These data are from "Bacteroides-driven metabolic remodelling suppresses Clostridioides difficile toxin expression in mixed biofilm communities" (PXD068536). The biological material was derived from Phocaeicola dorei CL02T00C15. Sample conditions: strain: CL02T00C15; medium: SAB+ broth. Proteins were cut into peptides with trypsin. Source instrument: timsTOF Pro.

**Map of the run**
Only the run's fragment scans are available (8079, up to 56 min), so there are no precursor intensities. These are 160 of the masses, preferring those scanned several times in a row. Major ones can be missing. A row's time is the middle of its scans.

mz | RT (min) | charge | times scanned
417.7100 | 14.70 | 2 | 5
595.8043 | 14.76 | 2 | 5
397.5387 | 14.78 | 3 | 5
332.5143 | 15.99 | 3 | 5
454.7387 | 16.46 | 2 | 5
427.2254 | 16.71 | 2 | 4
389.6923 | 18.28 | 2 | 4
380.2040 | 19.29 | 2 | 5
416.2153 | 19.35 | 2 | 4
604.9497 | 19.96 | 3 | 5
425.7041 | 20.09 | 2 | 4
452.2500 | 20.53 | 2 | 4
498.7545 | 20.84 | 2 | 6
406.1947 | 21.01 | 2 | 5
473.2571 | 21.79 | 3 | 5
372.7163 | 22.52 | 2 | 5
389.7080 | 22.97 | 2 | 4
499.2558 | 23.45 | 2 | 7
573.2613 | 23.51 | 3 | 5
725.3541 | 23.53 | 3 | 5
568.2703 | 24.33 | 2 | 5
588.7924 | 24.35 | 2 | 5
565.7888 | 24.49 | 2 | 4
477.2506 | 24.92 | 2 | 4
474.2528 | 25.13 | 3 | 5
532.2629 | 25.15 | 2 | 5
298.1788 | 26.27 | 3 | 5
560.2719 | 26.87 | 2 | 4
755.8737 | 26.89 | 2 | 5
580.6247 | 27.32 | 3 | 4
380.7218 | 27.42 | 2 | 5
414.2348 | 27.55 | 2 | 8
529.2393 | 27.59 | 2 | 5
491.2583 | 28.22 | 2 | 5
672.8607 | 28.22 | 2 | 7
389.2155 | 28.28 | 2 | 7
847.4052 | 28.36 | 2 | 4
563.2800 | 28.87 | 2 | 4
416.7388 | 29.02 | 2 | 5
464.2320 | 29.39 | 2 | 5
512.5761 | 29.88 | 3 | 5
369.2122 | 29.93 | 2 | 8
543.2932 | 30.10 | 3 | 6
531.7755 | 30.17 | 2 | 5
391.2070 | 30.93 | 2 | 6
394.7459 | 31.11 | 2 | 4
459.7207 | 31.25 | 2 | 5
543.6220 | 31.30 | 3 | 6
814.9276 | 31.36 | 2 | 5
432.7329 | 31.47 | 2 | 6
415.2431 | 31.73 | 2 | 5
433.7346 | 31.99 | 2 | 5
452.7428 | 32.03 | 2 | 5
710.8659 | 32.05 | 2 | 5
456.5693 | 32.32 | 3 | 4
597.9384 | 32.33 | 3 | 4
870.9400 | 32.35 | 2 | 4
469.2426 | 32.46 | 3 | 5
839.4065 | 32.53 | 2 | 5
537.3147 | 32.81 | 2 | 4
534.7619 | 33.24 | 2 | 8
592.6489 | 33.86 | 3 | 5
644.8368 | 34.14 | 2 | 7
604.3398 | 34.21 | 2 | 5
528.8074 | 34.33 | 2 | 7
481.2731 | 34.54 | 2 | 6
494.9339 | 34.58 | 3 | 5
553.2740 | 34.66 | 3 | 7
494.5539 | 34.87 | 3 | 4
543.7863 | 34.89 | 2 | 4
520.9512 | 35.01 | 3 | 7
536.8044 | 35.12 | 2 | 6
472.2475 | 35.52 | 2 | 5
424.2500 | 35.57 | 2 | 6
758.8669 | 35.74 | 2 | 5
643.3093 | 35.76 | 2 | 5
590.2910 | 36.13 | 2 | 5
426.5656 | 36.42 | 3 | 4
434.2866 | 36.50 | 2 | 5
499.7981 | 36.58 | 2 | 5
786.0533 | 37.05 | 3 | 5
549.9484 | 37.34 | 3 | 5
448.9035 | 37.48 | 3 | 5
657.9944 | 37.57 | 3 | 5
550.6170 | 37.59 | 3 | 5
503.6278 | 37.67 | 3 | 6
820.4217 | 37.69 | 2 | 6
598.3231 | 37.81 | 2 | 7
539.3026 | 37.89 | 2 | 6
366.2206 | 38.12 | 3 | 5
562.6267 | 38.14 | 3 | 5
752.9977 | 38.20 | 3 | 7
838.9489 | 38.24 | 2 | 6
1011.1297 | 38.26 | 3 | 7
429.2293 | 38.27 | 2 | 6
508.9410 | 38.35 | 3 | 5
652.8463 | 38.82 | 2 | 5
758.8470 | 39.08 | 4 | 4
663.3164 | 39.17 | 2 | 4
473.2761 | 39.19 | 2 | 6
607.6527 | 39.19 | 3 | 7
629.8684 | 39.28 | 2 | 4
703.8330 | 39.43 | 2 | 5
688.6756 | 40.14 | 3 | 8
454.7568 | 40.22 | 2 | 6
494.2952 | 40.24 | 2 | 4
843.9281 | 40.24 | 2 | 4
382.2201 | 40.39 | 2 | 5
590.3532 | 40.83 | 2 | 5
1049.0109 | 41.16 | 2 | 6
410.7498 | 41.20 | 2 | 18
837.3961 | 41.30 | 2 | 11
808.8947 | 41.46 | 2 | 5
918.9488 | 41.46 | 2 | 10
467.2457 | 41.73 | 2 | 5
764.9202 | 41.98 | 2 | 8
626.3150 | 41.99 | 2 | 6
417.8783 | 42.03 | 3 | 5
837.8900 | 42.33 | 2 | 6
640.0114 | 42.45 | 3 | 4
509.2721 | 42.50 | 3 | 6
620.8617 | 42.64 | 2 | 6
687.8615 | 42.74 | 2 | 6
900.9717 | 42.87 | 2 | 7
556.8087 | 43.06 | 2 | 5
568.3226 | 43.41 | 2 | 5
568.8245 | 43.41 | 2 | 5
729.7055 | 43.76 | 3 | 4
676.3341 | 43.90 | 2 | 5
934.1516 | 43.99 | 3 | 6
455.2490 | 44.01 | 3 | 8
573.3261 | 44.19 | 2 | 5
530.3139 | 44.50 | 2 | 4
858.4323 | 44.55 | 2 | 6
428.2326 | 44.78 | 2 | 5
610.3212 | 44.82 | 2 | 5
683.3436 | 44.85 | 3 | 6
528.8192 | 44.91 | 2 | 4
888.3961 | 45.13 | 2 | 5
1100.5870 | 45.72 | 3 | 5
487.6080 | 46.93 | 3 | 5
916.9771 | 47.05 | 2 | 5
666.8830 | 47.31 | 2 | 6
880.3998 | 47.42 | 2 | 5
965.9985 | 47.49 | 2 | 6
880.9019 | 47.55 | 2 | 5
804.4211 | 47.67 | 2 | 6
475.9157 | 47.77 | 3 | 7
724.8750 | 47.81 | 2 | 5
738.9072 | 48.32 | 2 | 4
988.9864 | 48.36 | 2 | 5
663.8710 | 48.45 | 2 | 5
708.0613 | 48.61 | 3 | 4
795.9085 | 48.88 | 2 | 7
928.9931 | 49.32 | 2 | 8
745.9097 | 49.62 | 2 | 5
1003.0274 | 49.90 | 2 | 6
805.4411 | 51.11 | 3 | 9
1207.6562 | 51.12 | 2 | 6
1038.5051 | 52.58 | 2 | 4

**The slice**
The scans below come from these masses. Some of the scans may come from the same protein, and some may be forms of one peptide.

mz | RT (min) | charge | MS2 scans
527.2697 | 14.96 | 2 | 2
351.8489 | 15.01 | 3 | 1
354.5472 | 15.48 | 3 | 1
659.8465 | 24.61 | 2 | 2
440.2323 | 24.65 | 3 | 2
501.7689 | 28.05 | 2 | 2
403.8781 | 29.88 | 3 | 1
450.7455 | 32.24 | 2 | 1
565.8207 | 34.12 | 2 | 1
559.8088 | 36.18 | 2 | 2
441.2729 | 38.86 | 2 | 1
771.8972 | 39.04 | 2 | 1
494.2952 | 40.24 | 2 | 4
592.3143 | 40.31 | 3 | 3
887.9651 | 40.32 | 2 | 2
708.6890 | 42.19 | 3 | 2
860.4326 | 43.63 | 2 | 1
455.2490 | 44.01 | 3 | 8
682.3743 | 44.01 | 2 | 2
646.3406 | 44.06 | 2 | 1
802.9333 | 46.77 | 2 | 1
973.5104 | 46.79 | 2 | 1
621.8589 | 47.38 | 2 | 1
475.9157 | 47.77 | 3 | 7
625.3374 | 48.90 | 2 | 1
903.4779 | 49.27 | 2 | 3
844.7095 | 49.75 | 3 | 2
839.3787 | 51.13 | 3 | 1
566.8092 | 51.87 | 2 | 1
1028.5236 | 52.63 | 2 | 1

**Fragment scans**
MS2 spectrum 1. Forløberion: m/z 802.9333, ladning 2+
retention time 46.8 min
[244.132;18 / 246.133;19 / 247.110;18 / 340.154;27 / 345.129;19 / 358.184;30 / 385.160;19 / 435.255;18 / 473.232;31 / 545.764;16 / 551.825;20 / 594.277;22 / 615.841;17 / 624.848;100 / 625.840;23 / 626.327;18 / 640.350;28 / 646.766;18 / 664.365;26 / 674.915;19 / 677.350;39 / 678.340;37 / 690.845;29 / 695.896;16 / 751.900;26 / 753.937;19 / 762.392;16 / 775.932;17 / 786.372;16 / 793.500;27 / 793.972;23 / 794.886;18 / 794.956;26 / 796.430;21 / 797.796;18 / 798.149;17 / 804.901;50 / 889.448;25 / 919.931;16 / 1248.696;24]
Assignment: NELPFTLIADTDKK (toss-up)
Source protein: thioredoxin-dependent peroxiredoxin (FSA04_10165, A0A5C6K2A3), if the peptide is right
Fragment ions: b3-NH3 (340.154), y11-H2O^2+ (615.841), y11^2+ (624.848), y6 (677.350), y11 (1248.696)

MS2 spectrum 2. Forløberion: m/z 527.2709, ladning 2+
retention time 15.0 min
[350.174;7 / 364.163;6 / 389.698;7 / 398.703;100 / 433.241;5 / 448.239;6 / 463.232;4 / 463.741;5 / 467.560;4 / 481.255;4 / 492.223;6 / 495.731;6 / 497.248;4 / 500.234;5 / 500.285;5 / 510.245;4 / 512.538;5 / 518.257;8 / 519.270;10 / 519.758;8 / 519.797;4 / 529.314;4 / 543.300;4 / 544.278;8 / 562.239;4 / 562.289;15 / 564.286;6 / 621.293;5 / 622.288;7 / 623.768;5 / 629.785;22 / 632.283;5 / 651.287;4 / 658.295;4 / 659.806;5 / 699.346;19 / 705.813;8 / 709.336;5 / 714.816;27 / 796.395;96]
Assignment: GTVPHEQSAK (near certain)
Source protein: Small ribosomal subunit protein uS5 (rpsE, A0A413GVP8)
Fragment ions: y6^2+ (350.174), int PHE (364.163), y7-H2O^2+ (389.698), y7^2+ (398.703), y4 (433.241), y8^2+ (448.239), int VPHE (463.232), int PHEQ (492.223), precursor-H2O^2+ (518.257), y5-H2O (544.278), y5 (562.289), b6 (621.293), y6 (699.346), y7 (796.395)

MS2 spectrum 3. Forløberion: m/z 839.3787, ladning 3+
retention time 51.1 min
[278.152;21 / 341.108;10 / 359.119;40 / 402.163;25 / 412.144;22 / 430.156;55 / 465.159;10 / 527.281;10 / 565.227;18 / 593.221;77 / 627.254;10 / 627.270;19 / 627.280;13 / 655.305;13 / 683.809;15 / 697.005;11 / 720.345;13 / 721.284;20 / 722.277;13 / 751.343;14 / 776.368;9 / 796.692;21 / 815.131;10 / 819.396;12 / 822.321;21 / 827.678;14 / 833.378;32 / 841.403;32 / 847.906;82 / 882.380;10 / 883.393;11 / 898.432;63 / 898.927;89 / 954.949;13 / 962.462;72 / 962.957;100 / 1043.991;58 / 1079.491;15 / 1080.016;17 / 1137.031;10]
Assignment: GADDAYQTGSALISFHMPFNDMK (near certain)
Source protein: NigD-like C-terminal beta sandwich domain-containing protein (CE91St7_28160, A0A076IR86)
Fragment ions: y2 (278.152), b4-H2O (341.108), b4 (359.119), a5 (402.163), b5-H2O (412.144), b5 (430.156), int DDAY (465.159), a6 (565.227), b6 (593.221), y10^2+ (627.280), y11^2+ (683.809), b7 (721.284), y6 (751.343), y21^3+ (796.692), y14^2+ (819.396), b8 (822.321), precursor-H2O^3+ (833.378), y15^2+ (847.906), y7 (882.380), b17^2+ (883.393), y16^2+ (898.432), y16^2+ isotope (898.927), y17^2+ (962.462), y17^2+ isotope (962.957), y18^2+ (1043.991), y19^2+ (1079.491), y20^2+ (1137.031)

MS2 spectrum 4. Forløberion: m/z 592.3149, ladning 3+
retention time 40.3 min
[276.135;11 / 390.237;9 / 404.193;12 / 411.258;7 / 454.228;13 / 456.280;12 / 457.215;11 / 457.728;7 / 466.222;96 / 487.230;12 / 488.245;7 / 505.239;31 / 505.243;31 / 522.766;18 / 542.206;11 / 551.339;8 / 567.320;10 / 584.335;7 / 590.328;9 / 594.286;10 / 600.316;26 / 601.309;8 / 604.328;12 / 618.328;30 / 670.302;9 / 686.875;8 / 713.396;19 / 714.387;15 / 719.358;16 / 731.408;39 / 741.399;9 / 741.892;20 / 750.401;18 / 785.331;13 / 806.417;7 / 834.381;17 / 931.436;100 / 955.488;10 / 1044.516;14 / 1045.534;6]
Assignment: FQQTLILPDDVDKDK (near certain)
Source protein: Heat-shock protein (CE91St7_44130, A0A0K2HQ24)
Fragment ions: b2 (276.135), y3 (390.237), b3 (404.193), int QTLI (456.280), y8-H2O^2+ (457.215), y8^2+ (466.222), b4-H2O (487.230), b4 (505.239), y9^2+ (522.766), int PDDVD (542.206), a5 (590.328), b5-H2O (600.316), b5-NH3 (601.309), y5 (604.328), b5 (618.328), int PDDVDK (670.302), b6-H2O (713.396), b6-NH3 (714.387), y6 (719.358), b6 (731.408), y13-H2O^2+ (741.399), y13-NH3^2+ (741.892), y13^2+ (750.401), y7 (834.381), y8 (931.436), y9 (1044.516)

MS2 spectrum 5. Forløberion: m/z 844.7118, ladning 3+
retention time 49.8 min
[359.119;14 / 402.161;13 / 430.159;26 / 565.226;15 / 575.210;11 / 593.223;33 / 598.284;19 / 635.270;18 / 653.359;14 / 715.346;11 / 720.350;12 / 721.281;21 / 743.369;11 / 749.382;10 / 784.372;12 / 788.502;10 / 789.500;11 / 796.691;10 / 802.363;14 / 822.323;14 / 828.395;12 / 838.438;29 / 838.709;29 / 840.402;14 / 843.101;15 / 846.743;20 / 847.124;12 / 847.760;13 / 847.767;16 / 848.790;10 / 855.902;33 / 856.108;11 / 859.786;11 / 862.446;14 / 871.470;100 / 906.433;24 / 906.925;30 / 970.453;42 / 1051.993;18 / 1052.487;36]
Against scan 3, this peptide measures about 16.00 Da heavier. Recurring here: scan 3's b4, b5, b6, b7 and b8. Shifted by that mass, divided by the ion's charge: scan 3's y10^2+ to 635.270, y15^2+ to 855.902, y16^2+ to 906.433, y17^2+ to 970.453, y18^2+ to 1051.993.
Assignment: GADDAYQTGSALISFHM[Oxidation]PFNDMK (likely); else GADDAYQTGSALISFHMPFNDM[Oxidation]K (long shot)
Source protein: NigD-like C-terminal beta sandwich domain-containing protein (CE91St7_28160, A0A076IR86)
Fragment ions for the first candidate: b4 (359.119), a5 (402.161), b5 (430.159), a6 (565.226), b6-H2O (575.210), b6 (593.223), y10^2+ (635.270), b7 (721.281), b8 (822.323), precursor-H2O^3+ (838.709), y15^2+ (855.902), y16^2+ (906.433), y17^2+ (970.453), y18^2+ (1051.993), y18^2+ isotope (1052.487)

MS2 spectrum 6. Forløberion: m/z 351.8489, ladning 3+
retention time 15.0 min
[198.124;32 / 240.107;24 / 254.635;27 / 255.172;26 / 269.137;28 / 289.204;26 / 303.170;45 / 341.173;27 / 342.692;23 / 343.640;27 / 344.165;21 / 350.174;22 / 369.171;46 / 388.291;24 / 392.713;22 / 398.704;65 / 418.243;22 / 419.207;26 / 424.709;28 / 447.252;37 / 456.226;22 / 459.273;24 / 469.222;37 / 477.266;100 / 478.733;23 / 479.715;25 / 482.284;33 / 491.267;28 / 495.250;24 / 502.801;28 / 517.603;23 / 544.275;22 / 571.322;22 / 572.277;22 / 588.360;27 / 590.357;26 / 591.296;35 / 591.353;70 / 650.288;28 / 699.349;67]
The same neutral mass as scan 2, in a different charge state and at about the same time. The peaks in common include scan 2's y6, y6^2+ and y7^2+.
Assignment: GTVPHEQSAK (toss-up)
Source protein: Small ribosomal subunit protein uS5 (rpsE, A0A413GVP8), if the peptide is right
Fragment ions: y6-H2O^2+ (341.173), y6^2+ (350.174), y7^2+ (398.704), y5-H2O (544.275), y6 (699.349)

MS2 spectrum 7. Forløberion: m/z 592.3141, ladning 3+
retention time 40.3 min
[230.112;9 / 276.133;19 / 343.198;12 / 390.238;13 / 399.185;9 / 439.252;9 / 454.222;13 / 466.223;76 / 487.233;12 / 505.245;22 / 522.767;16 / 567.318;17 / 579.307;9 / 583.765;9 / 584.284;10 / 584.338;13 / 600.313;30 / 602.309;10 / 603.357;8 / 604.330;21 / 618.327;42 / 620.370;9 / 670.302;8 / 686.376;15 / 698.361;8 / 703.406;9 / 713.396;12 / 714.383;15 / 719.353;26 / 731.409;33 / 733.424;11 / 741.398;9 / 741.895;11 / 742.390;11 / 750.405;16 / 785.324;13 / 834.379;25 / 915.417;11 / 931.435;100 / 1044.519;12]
The same precursor as scan 4 and at about the same time. The peaks in common include scan 4's y5, y6, y7, y8, y8^2+, y9, y9^2+ and y13^2+.
Assignment: FQQTLILPDDVDKDK (near certain)
Source protein: Heat-shock protein (CE91St7_44130, A0A0K2HQ24)
Fragment ions: int QT (230.112), b2 (276.133), int QTL (343.198), y3 (390.238), int ILPD (439.252), y8^2+ (466.223), b4-H2O (487.233), b4 (505.245), y9^2+ (522.767), y10^2+ (579.307), b5-H2O (600.313), y5 (604.330), b5 (618.327), int PDDVDK (670.302), y12^2+ (686.376), b6-H2O (713.396), b6-NH3 (714.383), y6 (719.353), b6 (731.409), y13-H2O^2+ (741.398), y13-NH3^2+ (741.895), y13-NH3^2+ isotope (742.390), y13^2+ (750.405), y7 (834.379), y8 (931.435), y9 (1044.519)

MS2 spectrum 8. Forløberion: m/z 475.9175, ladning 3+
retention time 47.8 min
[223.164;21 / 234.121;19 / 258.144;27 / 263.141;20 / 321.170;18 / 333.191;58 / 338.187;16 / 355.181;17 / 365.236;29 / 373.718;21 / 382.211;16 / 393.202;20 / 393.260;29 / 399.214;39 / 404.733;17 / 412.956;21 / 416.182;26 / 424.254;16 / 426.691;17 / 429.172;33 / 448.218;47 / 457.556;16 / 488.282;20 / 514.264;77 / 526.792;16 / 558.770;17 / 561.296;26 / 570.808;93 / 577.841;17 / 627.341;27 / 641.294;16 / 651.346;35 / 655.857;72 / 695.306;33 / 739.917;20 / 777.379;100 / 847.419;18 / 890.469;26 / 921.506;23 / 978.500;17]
Assignment: DGLLHISEIDWK (near certain)
Source protein: Polyribonucleotide nucleotidyltransferase (pnp, A0AA37KL73)
Fragment ions: a3 (258.144), y2 (333.191), y3 (448.218), y8^2+ (514.264), y4 (561.296), y9^2+ (570.808), y10^2+ (627.341), y11^2+ (655.857), y6 (777.379), b8-H2O (847.419), y7 (890.469)

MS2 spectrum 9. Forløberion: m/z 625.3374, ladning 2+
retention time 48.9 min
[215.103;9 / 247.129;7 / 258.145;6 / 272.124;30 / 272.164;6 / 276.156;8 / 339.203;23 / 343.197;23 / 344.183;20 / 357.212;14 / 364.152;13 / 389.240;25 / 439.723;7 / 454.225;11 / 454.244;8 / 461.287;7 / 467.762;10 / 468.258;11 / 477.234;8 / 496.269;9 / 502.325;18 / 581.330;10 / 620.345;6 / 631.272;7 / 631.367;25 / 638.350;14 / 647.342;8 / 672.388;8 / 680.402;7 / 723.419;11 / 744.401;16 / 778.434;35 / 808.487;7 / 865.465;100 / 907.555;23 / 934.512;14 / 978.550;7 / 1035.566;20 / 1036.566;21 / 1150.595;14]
Assignment: VDGLSFEILEK (near certain)
Source protein: Polyribonucleotide nucleotidyltransferase (pnp, A0AA37KL73)
Fragment ions: b2 (215.103), y2-H2O (258.145), b3 (272.124), y2 (276.156), int SFE (364.152), y3 (389.240), b5-H2O (454.225), int LSFE (477.234), y4 (502.325), y5 (631.367), y6 (778.434), y7 (865.465), y8 (978.550), y9 (1035.566), y9 isotope (1036.566), y10 (1150.595)

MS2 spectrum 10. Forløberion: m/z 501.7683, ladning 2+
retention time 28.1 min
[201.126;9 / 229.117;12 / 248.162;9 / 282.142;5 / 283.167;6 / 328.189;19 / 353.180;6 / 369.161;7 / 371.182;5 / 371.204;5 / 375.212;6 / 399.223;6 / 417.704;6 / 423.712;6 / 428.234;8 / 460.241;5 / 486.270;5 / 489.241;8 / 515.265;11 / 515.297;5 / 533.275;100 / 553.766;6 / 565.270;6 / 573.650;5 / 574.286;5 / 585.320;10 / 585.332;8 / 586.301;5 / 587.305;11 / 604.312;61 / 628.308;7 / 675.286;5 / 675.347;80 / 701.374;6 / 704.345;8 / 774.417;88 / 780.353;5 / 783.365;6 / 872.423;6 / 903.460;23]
Assignment: VEVAAPGMTK (near certain)
Source protein: Heat-shock protein (CE91St7_44130, A0A0K2HQ24)
Fragment ions: a2 (201.126), b2 (229.117), y2 (248.162), b3 (328.189), b4 (399.223), y5-H2O (515.265), y5 (533.275), y6-H2O (586.301), y6 (604.312), y7 (675.347), y8 (774.417), y9 (903.460)

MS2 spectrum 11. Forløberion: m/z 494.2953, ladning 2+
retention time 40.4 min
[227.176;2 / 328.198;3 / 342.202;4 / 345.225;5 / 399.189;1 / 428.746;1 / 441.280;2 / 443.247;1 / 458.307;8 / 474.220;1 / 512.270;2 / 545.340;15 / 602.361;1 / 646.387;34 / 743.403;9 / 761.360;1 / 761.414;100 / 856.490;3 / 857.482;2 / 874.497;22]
Assignment: LLDTSLGLR (near certain)
Source protein: FimB/Mfa2 family fimbrial subunit (CE91St7_02460, A0AA37NHA8)
Fragment ions: b2 (227.176), y3-NH3 (328.198), b3 (342.202), y3 (345.225), y8-H2O^2+ (428.746), y4-NH3 (441.280), b4 (443.247), y4 (458.307), b5-H2O (512.270), y5 (545.340), y6 (646.387), y7-H2O (743.403), y7 (761.414), y8-H2O (856.490), y8 (874.497)

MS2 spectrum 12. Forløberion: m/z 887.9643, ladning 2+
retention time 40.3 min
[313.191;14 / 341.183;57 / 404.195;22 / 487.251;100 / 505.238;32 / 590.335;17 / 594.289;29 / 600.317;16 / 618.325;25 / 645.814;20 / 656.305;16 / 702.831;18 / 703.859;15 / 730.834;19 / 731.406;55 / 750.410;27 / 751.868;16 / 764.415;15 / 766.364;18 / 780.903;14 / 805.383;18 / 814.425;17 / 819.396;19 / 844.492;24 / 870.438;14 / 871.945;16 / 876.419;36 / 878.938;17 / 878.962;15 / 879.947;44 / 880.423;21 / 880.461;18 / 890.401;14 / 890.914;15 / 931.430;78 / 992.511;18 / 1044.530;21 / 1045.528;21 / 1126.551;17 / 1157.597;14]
Same neutral mass as scan 7, at another charge and at about the same time. Shared peaks include that scan's b4, b5, b6, y8, y9 and y13^2+.
Assignment: FQQTLILPDDVDKDK (near certain)
Source protein: Heat-shock protein (CE91St7_44130, A0A0K2HQ24)
Fragment ions: b3 (404.195), y4-H2O (487.251), b4 (505.238), b5-H2O (600.317), b5 (618.325), b6 (731.406), y13^2+ (750.410), y14^2+ (814.425), b7 (844.492), precursor-H2O^2+ (878.962), y8 (931.430), y9 (1044.530), y9 isotope (1045.528), y10 (1157.597)

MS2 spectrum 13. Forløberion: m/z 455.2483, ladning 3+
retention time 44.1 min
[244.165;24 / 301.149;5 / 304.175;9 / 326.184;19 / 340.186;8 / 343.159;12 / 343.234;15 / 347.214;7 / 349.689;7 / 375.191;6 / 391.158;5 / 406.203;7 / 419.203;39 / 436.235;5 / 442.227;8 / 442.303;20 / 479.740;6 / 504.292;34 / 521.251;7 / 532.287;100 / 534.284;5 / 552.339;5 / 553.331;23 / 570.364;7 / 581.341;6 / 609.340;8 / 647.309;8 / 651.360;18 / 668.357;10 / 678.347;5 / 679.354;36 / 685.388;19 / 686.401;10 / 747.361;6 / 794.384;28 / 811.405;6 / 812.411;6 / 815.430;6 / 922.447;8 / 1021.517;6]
Assignment: FRDIFDQVVPK (near certain)
Source protein: NigD-like C-terminal beta sandwich domain-containing protein (CE91St7_28160, A0A076IR86)
Fragment ions: y2 (244.165), b2 (304.175), b5^2+ (340.186), int DQV (343.159), y3 (343.234), b3 (419.203), int DQVV (442.227), y4 (442.303), a4 (504.292), b4 (532.287), y5-NH3 (553.331), y5 (570.364), a5 (651.360), y6-NH3 (668.357), b5 (679.354), y6 (685.388), b6 (794.384), y7-NH3 (815.430), b7 (922.447), b8 (1021.517)

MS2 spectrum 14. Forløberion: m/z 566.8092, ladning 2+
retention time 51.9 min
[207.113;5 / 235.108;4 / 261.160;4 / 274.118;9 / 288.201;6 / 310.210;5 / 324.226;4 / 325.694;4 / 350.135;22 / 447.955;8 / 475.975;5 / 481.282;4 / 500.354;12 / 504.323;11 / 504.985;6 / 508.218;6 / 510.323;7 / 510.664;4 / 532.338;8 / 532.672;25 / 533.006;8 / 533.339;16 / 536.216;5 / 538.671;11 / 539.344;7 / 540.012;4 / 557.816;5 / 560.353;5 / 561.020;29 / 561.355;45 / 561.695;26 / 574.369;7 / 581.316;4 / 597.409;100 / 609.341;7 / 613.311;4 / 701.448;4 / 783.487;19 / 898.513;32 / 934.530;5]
Assignment: SFDWPVIIR (near certain)
Source protein: GMP synthase (glutamine-hydrolyzing) (guaA2, A0AA37NP72)
Fragment ions: a2 (207.113), b2 (235.108), y2 (288.201), int PVI (310.210), b3 (350.135), y4 (500.354), a4 (508.218), b4 (536.216), y5 (597.409), y6 (783.487), y7 (898.513)

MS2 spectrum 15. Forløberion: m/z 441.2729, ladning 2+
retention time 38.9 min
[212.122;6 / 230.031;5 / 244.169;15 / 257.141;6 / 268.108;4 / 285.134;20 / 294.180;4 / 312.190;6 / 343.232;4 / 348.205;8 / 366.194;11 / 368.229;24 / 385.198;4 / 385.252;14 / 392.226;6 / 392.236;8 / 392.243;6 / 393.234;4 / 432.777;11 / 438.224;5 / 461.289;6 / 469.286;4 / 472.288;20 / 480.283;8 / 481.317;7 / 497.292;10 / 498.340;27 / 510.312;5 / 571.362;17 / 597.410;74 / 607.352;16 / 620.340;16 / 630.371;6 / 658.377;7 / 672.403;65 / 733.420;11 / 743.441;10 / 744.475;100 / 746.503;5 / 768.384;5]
Assignment: HFVLPIR (near certain)
Source protein: Transglutaminase domain-containing protein (RVH45_23580, A0AAE4LZI8)
Fragment ions: a2 (257.141), b2 (285.134), b3-H2O (366.194), y3-NH3 (368.229), y3 (385.252), y4-NH3 (481.317), b4 (497.292), y4 (498.340), y5 (597.410), y6 (744.475)

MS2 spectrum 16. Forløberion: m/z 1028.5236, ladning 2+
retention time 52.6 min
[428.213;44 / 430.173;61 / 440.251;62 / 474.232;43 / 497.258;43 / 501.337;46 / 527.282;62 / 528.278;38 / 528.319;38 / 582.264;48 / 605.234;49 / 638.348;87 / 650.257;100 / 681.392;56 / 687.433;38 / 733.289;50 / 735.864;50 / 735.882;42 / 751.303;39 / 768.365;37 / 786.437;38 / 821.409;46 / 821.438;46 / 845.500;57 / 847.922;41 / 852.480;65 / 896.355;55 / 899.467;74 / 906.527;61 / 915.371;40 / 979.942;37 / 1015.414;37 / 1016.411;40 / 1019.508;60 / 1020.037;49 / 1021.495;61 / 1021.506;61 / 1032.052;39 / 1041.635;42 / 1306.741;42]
Assignment: GDAWGYTYTPVASSVLAGLK (very likely)
Source protein: NigD-like C-terminal beta sandwich domain-containing protein (CE91St7_28160, A0A076IR86)
Fragment ions: b4 (430.173), y5 (501.337), b6 (650.257), y7 (687.433), b7-H2O (733.289), b7 (751.303), y9 (845.500), b8-H2O (896.355), b9 (1015.414), b9 isotope (1016.411), precursor-H2O^2+ (1019.508), y11 (1041.635)

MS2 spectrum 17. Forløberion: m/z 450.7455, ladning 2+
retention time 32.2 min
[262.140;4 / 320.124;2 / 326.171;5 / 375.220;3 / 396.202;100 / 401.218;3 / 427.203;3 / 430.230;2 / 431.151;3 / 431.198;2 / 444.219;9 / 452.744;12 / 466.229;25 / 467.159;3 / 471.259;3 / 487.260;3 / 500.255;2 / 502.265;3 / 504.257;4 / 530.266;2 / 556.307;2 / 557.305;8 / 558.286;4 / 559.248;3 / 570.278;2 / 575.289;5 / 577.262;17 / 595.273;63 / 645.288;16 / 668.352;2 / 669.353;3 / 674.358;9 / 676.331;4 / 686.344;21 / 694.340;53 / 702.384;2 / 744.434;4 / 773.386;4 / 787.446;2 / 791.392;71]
Assignment: TIELPDGR (likely)
Source protein: Polyribonucleotide nucleotidyltransferase (pnp, A0AA37KL73), if the peptide is right
Fragment ions: b3-H2O (326.171), y4 (444.219), y5 (557.305), b6 (669.353), y6 (686.344)

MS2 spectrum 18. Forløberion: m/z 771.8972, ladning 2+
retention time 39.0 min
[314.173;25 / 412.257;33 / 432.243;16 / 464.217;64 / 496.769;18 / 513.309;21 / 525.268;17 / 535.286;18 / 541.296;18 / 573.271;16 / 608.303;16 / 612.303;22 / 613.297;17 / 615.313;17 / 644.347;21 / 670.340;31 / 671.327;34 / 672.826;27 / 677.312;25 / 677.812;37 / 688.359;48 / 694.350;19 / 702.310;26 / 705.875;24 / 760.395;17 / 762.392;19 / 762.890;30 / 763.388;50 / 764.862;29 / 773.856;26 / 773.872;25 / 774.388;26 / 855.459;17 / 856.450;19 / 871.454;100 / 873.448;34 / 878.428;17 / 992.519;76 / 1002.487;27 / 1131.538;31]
Assignment: VGVGVEMPSVDGTPAK (very likely)
Source protein: Porin (DWW04_04325, A0A412ZID8)
Fragment ions: b5 (412.257), b6 (541.296), y7-NH3 (670.340), precursor-H2O^2+ (762.890), precursor-NH3^2+ (763.388), y8 (774.388), y9 (871.454), y10 (1002.487), y11 (1131.538)

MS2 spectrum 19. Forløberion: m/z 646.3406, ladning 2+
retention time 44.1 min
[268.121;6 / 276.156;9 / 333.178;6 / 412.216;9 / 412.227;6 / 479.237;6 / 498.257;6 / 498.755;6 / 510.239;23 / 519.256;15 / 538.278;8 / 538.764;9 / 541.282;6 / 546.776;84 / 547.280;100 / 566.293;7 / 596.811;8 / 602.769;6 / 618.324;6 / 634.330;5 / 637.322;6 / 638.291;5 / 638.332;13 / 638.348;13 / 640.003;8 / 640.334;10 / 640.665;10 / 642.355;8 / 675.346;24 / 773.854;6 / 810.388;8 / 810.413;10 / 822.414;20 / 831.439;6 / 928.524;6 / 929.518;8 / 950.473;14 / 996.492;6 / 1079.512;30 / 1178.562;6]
Assignment: LVEQFGVWGEK (near certain)
Source protein: thioredoxin-dependent peroxiredoxin (FSA04_10165, A0A5C6K2A3)
Fragment ions: y2 (276.156), y3 (333.178), y4 (519.256), y5 (618.324), y6 (675.346), y7 (822.414), y8 (950.473), y9 (1079.512)

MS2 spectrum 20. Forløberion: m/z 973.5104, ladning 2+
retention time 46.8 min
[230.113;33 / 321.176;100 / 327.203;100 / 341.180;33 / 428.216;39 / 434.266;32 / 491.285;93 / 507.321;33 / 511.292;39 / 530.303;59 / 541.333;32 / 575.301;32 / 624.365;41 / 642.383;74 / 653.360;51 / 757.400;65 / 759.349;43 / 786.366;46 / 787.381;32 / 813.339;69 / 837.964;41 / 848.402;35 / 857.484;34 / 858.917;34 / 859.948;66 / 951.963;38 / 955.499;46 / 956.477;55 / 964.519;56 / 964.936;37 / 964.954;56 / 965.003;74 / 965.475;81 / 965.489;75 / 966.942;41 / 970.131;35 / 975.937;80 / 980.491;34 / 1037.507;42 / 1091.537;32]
Assignment: NLVTTLDVDQNELGISSK (very likely)
Source protein: Minor fimbrium subunit Mfa1 C-terminal domain-containing protein (GKD17_07700, A0A858XL44)
Fragment ions: y3 (321.176), b3 (327.203), y4 (434.266), y5 (491.285), b5-H2O (511.292), b6-H2O (624.365), b6 (642.383), b7 (757.400), y16^2+ (859.948), precursor-H2O^2+ (964.519), precursor-NH3^2+ (965.003)

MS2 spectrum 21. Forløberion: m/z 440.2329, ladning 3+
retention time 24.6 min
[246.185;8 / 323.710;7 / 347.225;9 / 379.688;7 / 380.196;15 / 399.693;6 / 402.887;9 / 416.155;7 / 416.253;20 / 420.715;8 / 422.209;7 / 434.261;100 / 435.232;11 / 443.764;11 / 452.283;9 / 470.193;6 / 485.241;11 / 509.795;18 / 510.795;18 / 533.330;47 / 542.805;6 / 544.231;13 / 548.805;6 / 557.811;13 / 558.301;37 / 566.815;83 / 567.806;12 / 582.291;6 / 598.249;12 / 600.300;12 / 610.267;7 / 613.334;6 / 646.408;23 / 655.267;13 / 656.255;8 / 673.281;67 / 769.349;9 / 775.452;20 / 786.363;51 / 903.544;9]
Assignment: GENDKELVSTVK (near certain)
Source protein: NigD-like C-terminal beta sandwich domain-containing protein (CE91St7_28160, A0A076IR86)
Fragment ions: y2 (246.185), y6^2+ (323.710), y3 (347.225), y4-H2O (416.253), y4 (434.261), y8-NH3^2+ (443.764), y8^2+ (452.283), y9^2+ (509.795), y5 (533.330), b5 (544.231), y10-H2O^2+ (557.811), y10-NH3^2+ (558.301), y10^2+ (566.815), y6 (646.408), b6-H2O (655.267), b6-NH3 (656.255), b6 (673.281), b7-NH3 (769.349), y7 (775.452), b7 (786.363), y8 (903.544)

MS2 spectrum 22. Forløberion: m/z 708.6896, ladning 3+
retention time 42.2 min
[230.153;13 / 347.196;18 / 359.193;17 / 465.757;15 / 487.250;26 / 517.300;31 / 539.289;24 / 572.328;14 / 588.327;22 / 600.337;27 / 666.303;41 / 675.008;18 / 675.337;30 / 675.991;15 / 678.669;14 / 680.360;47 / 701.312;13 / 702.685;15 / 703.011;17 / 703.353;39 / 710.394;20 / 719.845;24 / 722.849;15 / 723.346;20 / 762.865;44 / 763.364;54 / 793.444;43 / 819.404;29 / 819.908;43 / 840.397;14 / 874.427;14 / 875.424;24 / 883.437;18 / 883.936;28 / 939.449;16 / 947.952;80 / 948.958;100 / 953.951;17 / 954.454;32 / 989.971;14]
Assignment: TKEQLSMNDFHLYAVEAK (near certain)
Source protein: NigD-like C-terminal beta sandwich domain-containing protein (CE91St7_28160, A0A076IR86)
Fragment ions: b2 (230.153), y3 (347.196), b3 (359.193), y8^2+ (465.757), b4 (487.250), y5 (517.300), y9^2+ (539.289), b5 (600.337), b11^2+ (666.303), y17^3+ (675.008), y17^3+ isotope (675.337), y6 (680.360), precursor-H2O^3+ (702.685), precursor-NH3^3+ (703.011), b12^2+ (722.849), b12^2+ isotope (723.346), y13^2+ (762.865), y13^2+ isotope (763.364), y7 (793.444), y14^2+ (819.404), y14^2+ isotope (819.908), y15-H2O^2+ (874.427), y15^2+ (883.437), y15^2+ isotope (883.936), y16-NH3^2+ (939.449), y16^2+ (947.952), b16^2+ (953.951), b16^2+ isotope (954.454)

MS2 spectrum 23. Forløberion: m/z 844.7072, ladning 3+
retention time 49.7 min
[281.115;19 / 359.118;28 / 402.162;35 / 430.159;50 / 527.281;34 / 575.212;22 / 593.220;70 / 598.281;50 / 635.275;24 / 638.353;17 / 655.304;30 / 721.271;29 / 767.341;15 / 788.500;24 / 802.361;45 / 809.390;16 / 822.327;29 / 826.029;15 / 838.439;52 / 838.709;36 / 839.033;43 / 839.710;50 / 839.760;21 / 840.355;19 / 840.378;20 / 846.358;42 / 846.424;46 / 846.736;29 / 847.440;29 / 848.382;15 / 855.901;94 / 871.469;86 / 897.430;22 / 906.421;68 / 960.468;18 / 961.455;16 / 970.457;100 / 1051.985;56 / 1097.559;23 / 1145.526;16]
Compared with scan 3, the neutral mass is about 15.99 Da heavier. Recurring here: that scan's b4, b5, b6, b7 and b8. Shifted by that mass, divided by the ion's charge: scan 3's y6 to 767.341, y10^2+ to 635.275, y15^2+ to 855.901, y16^2+ to 906.421, y17^2+ to 970.457.
Assignment: GADDAYQTGSALISFHMPFNDM[Oxidation]K (likely); else GADDAYQTGSALISFHM[Oxidation]PFNDMK (long shot)
Source protein: NigD-like C-terminal beta sandwich domain-containing protein (CE91St7_28160, A0A076IR86)
Fragment ions for the first candidate: b4 (359.118), a5 (402.162), b5 (430.159), b6-H2O (575.212), b6 (593.220), y10^2+ (635.275), b7 (721.271), y6 (767.341), b8 (822.327), precursor-H2O^3+ (838.709), precursor-NH3^3+ (839.033), y15^2+ (855.901), y16-H2O^2+ (897.430), y16^2+ (906.421), y17-H2O^2+ (961.455), y17^2+ (970.457), y18^2+ (1051.985)

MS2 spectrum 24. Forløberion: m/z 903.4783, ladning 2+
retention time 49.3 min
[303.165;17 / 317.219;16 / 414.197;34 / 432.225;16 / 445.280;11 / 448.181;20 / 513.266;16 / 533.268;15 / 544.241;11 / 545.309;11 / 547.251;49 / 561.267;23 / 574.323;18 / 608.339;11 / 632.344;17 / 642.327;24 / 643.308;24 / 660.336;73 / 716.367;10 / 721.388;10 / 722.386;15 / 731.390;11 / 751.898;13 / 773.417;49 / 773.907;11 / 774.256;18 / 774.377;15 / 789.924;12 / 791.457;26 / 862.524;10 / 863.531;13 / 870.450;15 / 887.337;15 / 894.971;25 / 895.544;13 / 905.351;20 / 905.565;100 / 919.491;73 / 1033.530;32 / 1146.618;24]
Assignment: IDGQFVINPTFEQLGK (near certain)
Source protein: Polyribonucleotide nucleotidyltransferase (pnp, A0AA37KL73)
Fragment ions: y3 (317.219), b4 (414.197), int GQFV (432.225), y4 (445.280), int DGQF (448.181), b5-NH3 (544.241), b5 (561.267), y5 (574.323), a6 (632.344), b6-H2O (642.327), b6-NH3 (643.308), b6 (660.336), int PTFEQL (716.367), y6 (721.388), y13-H2O^2+ (751.898), b7 (773.417), precursor-NH3^2+ (894.971), y8 (919.491), y9 (1033.530), y10 (1146.618)

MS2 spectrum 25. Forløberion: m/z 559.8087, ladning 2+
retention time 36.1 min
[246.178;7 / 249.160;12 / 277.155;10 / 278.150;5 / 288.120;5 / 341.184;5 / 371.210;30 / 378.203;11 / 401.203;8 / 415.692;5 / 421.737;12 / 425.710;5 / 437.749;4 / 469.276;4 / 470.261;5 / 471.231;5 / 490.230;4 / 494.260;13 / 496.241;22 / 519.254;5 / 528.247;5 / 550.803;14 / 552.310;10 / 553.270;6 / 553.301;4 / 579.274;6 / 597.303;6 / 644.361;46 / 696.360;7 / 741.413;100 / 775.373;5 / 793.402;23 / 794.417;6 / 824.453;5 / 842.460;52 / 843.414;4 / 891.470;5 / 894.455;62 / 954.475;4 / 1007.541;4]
Assignment: YLTPPSVDVK (very likely)
Source protein: Small ribosomal subunit protein bS18 (rpsR, A0A076IS16)
Fragment ions: y2 (246.178), a2 (249.160), b2 (277.155), y7^2+ (371.210), b3 (378.203), int SVDV (401.203), y8^2+ (421.737), y9-H2O^2+ (469.276), int PPSVD (496.241), precursor-H2O^2+ (550.803), y6 (644.361), y7 (741.413), y8-H2O (824.453), y8 (842.460)

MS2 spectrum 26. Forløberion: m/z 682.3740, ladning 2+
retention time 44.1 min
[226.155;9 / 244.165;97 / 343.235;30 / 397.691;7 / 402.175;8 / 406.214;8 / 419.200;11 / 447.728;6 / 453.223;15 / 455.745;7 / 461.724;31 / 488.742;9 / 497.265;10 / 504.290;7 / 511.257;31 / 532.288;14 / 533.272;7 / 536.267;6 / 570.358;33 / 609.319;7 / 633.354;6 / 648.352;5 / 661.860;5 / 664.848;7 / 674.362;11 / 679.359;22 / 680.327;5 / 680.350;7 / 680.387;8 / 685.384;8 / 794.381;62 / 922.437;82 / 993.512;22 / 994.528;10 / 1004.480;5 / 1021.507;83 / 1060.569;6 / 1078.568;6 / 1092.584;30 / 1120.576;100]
Same neutral mass as scan 13, in a different charge state and at about the same time. Recurring here: that scan's b5, b6, b7, b8, y2, y3, y5 and y6.
Assignment: FRDIFDQVVPK (near certain)
Source protein: NigD-like C-terminal beta sandwich domain-containing protein (CE91St7_28160, A0A076IR86)
Fragment ions: y2-H2O (226.155), y2 (244.165), y3 (343.235), b6^2+ (397.691), b3-NH3 (402.175), b3 (419.200), b7^2+ (461.724), a4 (504.290), b8^2+ (511.257), b4 (532.288), y5 (570.358), b10^2+ (609.319), b5 (679.359), y6 (685.384), b6 (794.381), b7 (922.437), a8 (993.512), b8-NH3 (1004.480), b8 (1021.507), y9 (1060.569), a9 (1092.584), b9 (1120.576)

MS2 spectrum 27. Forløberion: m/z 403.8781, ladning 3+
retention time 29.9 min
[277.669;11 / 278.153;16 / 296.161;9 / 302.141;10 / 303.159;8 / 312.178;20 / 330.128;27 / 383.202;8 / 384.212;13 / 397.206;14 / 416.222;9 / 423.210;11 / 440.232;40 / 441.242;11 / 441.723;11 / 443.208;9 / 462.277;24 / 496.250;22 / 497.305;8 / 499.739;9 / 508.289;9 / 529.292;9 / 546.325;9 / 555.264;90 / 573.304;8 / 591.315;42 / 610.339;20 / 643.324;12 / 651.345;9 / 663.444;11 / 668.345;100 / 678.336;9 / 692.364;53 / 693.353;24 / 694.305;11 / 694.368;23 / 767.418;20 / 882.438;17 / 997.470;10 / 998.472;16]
Assignment: IVDDVLDQHR (near certain)
Source protein: Polyribonucleotide nucleotidyltransferase (pnp, A0AA37KL73)
Fragment ions: y2 (312.178), int VDD (330.128), y6^2+ (384.212), y3-NH3 (423.210), y3 (440.232), y7^2+ (441.723), b4 (443.208), y4 (555.264), y5 (668.345), y6 (767.418), y7 (882.438), y8 (997.470)

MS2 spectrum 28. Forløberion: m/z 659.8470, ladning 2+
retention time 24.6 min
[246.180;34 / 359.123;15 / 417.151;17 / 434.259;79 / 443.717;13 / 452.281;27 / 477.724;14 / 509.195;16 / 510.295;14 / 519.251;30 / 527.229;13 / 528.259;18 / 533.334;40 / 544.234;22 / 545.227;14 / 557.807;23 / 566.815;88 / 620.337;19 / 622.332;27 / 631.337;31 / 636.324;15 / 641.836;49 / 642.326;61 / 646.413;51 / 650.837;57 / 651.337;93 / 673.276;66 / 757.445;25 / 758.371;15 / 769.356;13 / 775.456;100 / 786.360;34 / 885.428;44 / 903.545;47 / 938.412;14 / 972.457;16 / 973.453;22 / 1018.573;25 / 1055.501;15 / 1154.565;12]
The same neutral mass as scan 21, at another charge and at about the same time. Shared peaks include scan 21's y2, y4, y5, y6, y7, y8, y8^2+ and y10^2+.
Assignment: GENDKELVSTVK (near certain)
Source protein: NigD-like C-terminal beta sandwich domain-containing protein (CE91St7_28160, A0A076IR86)
Fragment ions: y2 (246.180), y4 (434.259), y8^2+ (452.281), b9-H2O^2+ (477.724), b10-H2O^2+ (528.259), y5 (533.334), b5 (544.234), y10-H2O^2+ (557.807), y10^2+ (566.815), y11-H2O^2+ (622.332), y11^2+ (631.337), y6 (646.413), precursor-H2O^2+ (650.837), precursor-NH3^2+ (651.337), b6 (673.276), y7-H2O (757.445), y7 (775.456), b7 (786.360), b8 (885.428), y8 (903.545), b9 (972.457), y9 (1018.573), b10-H2O (1055.501), b11-H2O (1154.565)

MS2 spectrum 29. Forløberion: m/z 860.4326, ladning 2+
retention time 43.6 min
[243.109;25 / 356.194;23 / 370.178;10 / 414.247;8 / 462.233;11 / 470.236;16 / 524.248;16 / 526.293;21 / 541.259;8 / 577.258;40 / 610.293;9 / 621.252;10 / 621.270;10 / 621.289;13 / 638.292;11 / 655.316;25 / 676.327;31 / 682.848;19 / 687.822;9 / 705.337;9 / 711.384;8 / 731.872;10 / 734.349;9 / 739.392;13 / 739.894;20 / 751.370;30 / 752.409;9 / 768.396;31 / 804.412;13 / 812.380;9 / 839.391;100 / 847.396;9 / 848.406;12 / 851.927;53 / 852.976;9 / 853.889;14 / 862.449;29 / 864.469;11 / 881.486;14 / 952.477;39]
Assignment: NQLNANLIYVDATDR (near certain)
Source protein: GMP synthase (glutamine-hydrolyzing) (guaA2, A0AA37NP72)
Fragment ions: b2 (243.109), b3 (356.194), y4 (462.233), b4 (470.236), b5-NH3 (524.248), y5 (577.258), b6-NH3 (638.292), b6 (655.316), y6 (676.327), y12^2+ (682.848), y13^2+ (739.392), y13^2+ isotope (739.894), b7-NH3 (751.370), b7 (768.396), y7 (839.391), precursor-NH3^2+ (851.927), b8-NH3 (864.469), b8 (881.486), y8 (952.477)

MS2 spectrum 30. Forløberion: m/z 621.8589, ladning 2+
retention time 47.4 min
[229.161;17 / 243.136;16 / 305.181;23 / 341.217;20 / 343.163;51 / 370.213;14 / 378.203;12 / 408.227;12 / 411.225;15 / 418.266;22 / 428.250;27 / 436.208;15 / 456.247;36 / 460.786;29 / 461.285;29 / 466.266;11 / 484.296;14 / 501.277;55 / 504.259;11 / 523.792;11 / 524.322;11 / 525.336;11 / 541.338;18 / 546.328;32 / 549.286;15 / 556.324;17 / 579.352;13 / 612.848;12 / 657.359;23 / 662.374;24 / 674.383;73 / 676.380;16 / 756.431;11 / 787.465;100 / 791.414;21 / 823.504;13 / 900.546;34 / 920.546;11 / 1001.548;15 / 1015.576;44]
Assignment: GGIDLLQQISAK (near certain)
Source protein: Transglutaminase domain-containing protein (RVH45_23580, A0AAE4LZI8)
Fragment ions: y3 (305.181), b4 (343.163), y4 (418.266), a5 (428.250), b5 (456.247), y5 (546.328), y10-NH3^2+ (556.324), precursor-H2O^2+ (612.848), y6-NH3 (657.359), y6 (674.383), y7 (787.465), y8 (900.546), y9 (1015.576)

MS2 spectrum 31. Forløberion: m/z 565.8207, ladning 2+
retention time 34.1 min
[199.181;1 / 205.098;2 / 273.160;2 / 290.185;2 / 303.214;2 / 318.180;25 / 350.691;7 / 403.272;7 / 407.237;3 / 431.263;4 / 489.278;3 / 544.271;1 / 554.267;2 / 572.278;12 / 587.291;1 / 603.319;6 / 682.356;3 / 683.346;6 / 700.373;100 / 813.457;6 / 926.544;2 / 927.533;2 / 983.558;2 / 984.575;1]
Assignment: FGLIPNADRK (near certain)
Source protein: FimB/Mfa2 family fimbrial subunit (CE91St7_02460, A0AA37NHA8)
Fragment ions: b2 (205.098), a3 (290.185), y2 (303.214), b3 (318.180), y6^2+ (350.691), a4 (403.272), y7^2+ (407.237), b4 (431.263), y4 (489.278), int PNADR (554.267), y5 (603.319), y6-H2O (682.356), y6-NH3 (683.346), y6 (700.373), y7 (813.457), y8 (926.544), y9 (983.558)

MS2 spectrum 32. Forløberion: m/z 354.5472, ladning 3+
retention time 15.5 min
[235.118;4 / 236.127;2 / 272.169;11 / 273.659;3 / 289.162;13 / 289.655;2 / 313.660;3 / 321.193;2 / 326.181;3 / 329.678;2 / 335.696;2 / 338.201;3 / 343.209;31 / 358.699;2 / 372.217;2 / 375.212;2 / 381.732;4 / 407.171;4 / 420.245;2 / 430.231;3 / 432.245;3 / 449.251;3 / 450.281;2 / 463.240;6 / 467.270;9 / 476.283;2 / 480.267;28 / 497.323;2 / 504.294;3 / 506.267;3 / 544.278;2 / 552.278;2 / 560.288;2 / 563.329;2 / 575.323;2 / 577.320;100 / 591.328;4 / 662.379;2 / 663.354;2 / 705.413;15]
Assignment: KDLKPHAPR (near certain)
Source protein: Polyribonucleotide nucleotidyltransferase (pnp, A0AA37KL73)
Fragment ions: int PH (235.118), y2 (272.169), y5^2+ (289.162), y3-NH3 (326.181), y3 (343.209), y4-NH3 (463.240), y8^2+ (467.270), y4 (480.267), y5-NH3 (560.288), y5 (577.320), y6 (705.413)

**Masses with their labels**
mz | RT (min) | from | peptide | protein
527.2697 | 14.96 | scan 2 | GTVPHEQSAK | rpsE
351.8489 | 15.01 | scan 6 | GTVPHEQSAK (uncertain) | rpsE, if the peptide is right
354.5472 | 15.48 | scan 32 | KDLKPHAPR | pnp
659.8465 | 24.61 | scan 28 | GENDKELVSTVK | NigD-like C-terminal beta sandwich domain-containing protein (A0A076IR86)
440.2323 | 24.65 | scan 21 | GENDKELVSTVK | NigD-like C-terminal beta sandwich domain-containing protein (A0A076IR86)
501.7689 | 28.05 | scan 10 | VEVAAPGMTK | Heat-shock protein (A0A0K2HQ24)
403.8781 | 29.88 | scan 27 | IVDDVLDQHR | pnp
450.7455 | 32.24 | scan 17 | TIELPDGR (uncertain) | pnp, if the peptide is right
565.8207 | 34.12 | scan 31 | FGLIPNADRK | FimB/Mfa2 family fimbrial subunit (A0AA37NHA8)
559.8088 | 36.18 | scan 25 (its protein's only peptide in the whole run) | YLTPPSVDVK | rpsR (rests on one peptide)
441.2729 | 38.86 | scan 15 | HFVLPIR | Transglutaminase domain-containing protein (A0AAE4LZI8)
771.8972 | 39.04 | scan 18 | VGVGVEMPSVDGTPAK | Porin (A0A412ZID8)
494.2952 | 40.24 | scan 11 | LLDTSLGLR | FimB/Mfa2 family fimbrial subunit (A0AA37NHA8)
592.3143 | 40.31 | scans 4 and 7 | FQQTLILPDDVDKDK | Heat-shock protein (A0A0K2HQ24)
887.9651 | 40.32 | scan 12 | FQQTLILPDDVDKDK | Heat-shock protein (A0A0K2HQ24)
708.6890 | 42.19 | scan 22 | TKEQLSMNDFHLYAVEAK | NigD-like C-terminal beta sandwich domain-containing protein (A0A076IR86)
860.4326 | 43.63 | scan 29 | NQLNANLIYVDATDR | guaA2
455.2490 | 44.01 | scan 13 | FRDIFDQVVPK | NigD-like C-terminal beta sandwich domain-containing protein (A0A076IR86)
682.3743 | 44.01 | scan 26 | FRDIFDQVVPK | NigD-like C-terminal beta sandwich domain-containing protein (A0A076IR86)
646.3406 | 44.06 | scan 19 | LVEQFGVWGEK | thioredoxin-dependent peroxiredoxin (A0A5C6K2A3)
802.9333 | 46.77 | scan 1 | NELPFTLIADTDKK (uncertain) | thioredoxin-dependent peroxiredoxin (A0A5C6K2A3), if the peptide is right
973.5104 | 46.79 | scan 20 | NLVTTLDVDQNELGISSK | Minor fimbrium subunit Mfa1 C-terminal domain-containing protein (A0A858XL44)
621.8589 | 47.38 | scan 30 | GGIDLLQQISAK | Transglutaminase domain-containing protein (A0AAE4LZI8)
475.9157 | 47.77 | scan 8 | DGLLHISEIDWK | pnp
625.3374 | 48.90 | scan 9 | VDGLSFEILEK | pnp
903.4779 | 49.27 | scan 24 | IDGQFVINPTFEQLGK | pnp
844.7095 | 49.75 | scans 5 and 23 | GADDAYQTGSALISFHMPFNDM[Oxidation]K (site uncertain) | NigD-like C-terminal beta sandwich domain-containing protein (A0A076IR86)
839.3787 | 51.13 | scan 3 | GADDAYQTGSALISFHMPFNDMK | NigD-like C-terminal beta sandwich domain-containing protein (A0A076IR86)
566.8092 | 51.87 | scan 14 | SFDWPVIIR | guaA2
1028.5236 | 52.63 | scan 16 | GDAWGYTYTPVASSVLAGLK | NigD-like C-terminal beta sandwich domain-containing protein (A0A076IR86)

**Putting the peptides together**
- Scans 3, 5, 13, 16, 21, 22, 23, 26 and 28: 5 peptides of NigD-like C-terminal beta sandwich domain-containing protein (CE91St7_28160, A0A076IR86). These scans cover residues 53-72, 155-172, 185-218 and 230-241 of its 251 residues.
- Scans 4, 7, 10 and 12: 2 peptides of Heat-shock protein (CE91St7_44130, A0A0K2HQ24). These scans cover residues 46-55 and 101-115 of its 147 residues.
- Scans 8, 9, 24, 27 and 32: 5 peptides of Polyribonucleotide nucleotidyltransferase (pnp, A0AA37KL73). These scans cover residues 175-190, 385-394, 532-542, 567-575 and 670-681 of its 728 residues. Scan 17 may belong here too.
- Scans 11 and 31: 2 peptides of FimB/Mfa2 family fimbrial subunit (CE91St7_02460, A0AA37NHA8). These scans cover residues 134-142 and 227-236 of its 318 residues.
- Scans 14 and 29: 2 peptides of GMP synthase (glutamine-hydrolyzing) (guaA2, A0AA37NP72). These scans cover residues 192-206 and 375-383 of its 435 residues.
- Scans 15 and 30: 2 peptides of Transglutaminase domain-containing protein (RVH45_23580, A0AAE4LZI8). These scans cover residues 114-120 and 469-480 of its 887 residues.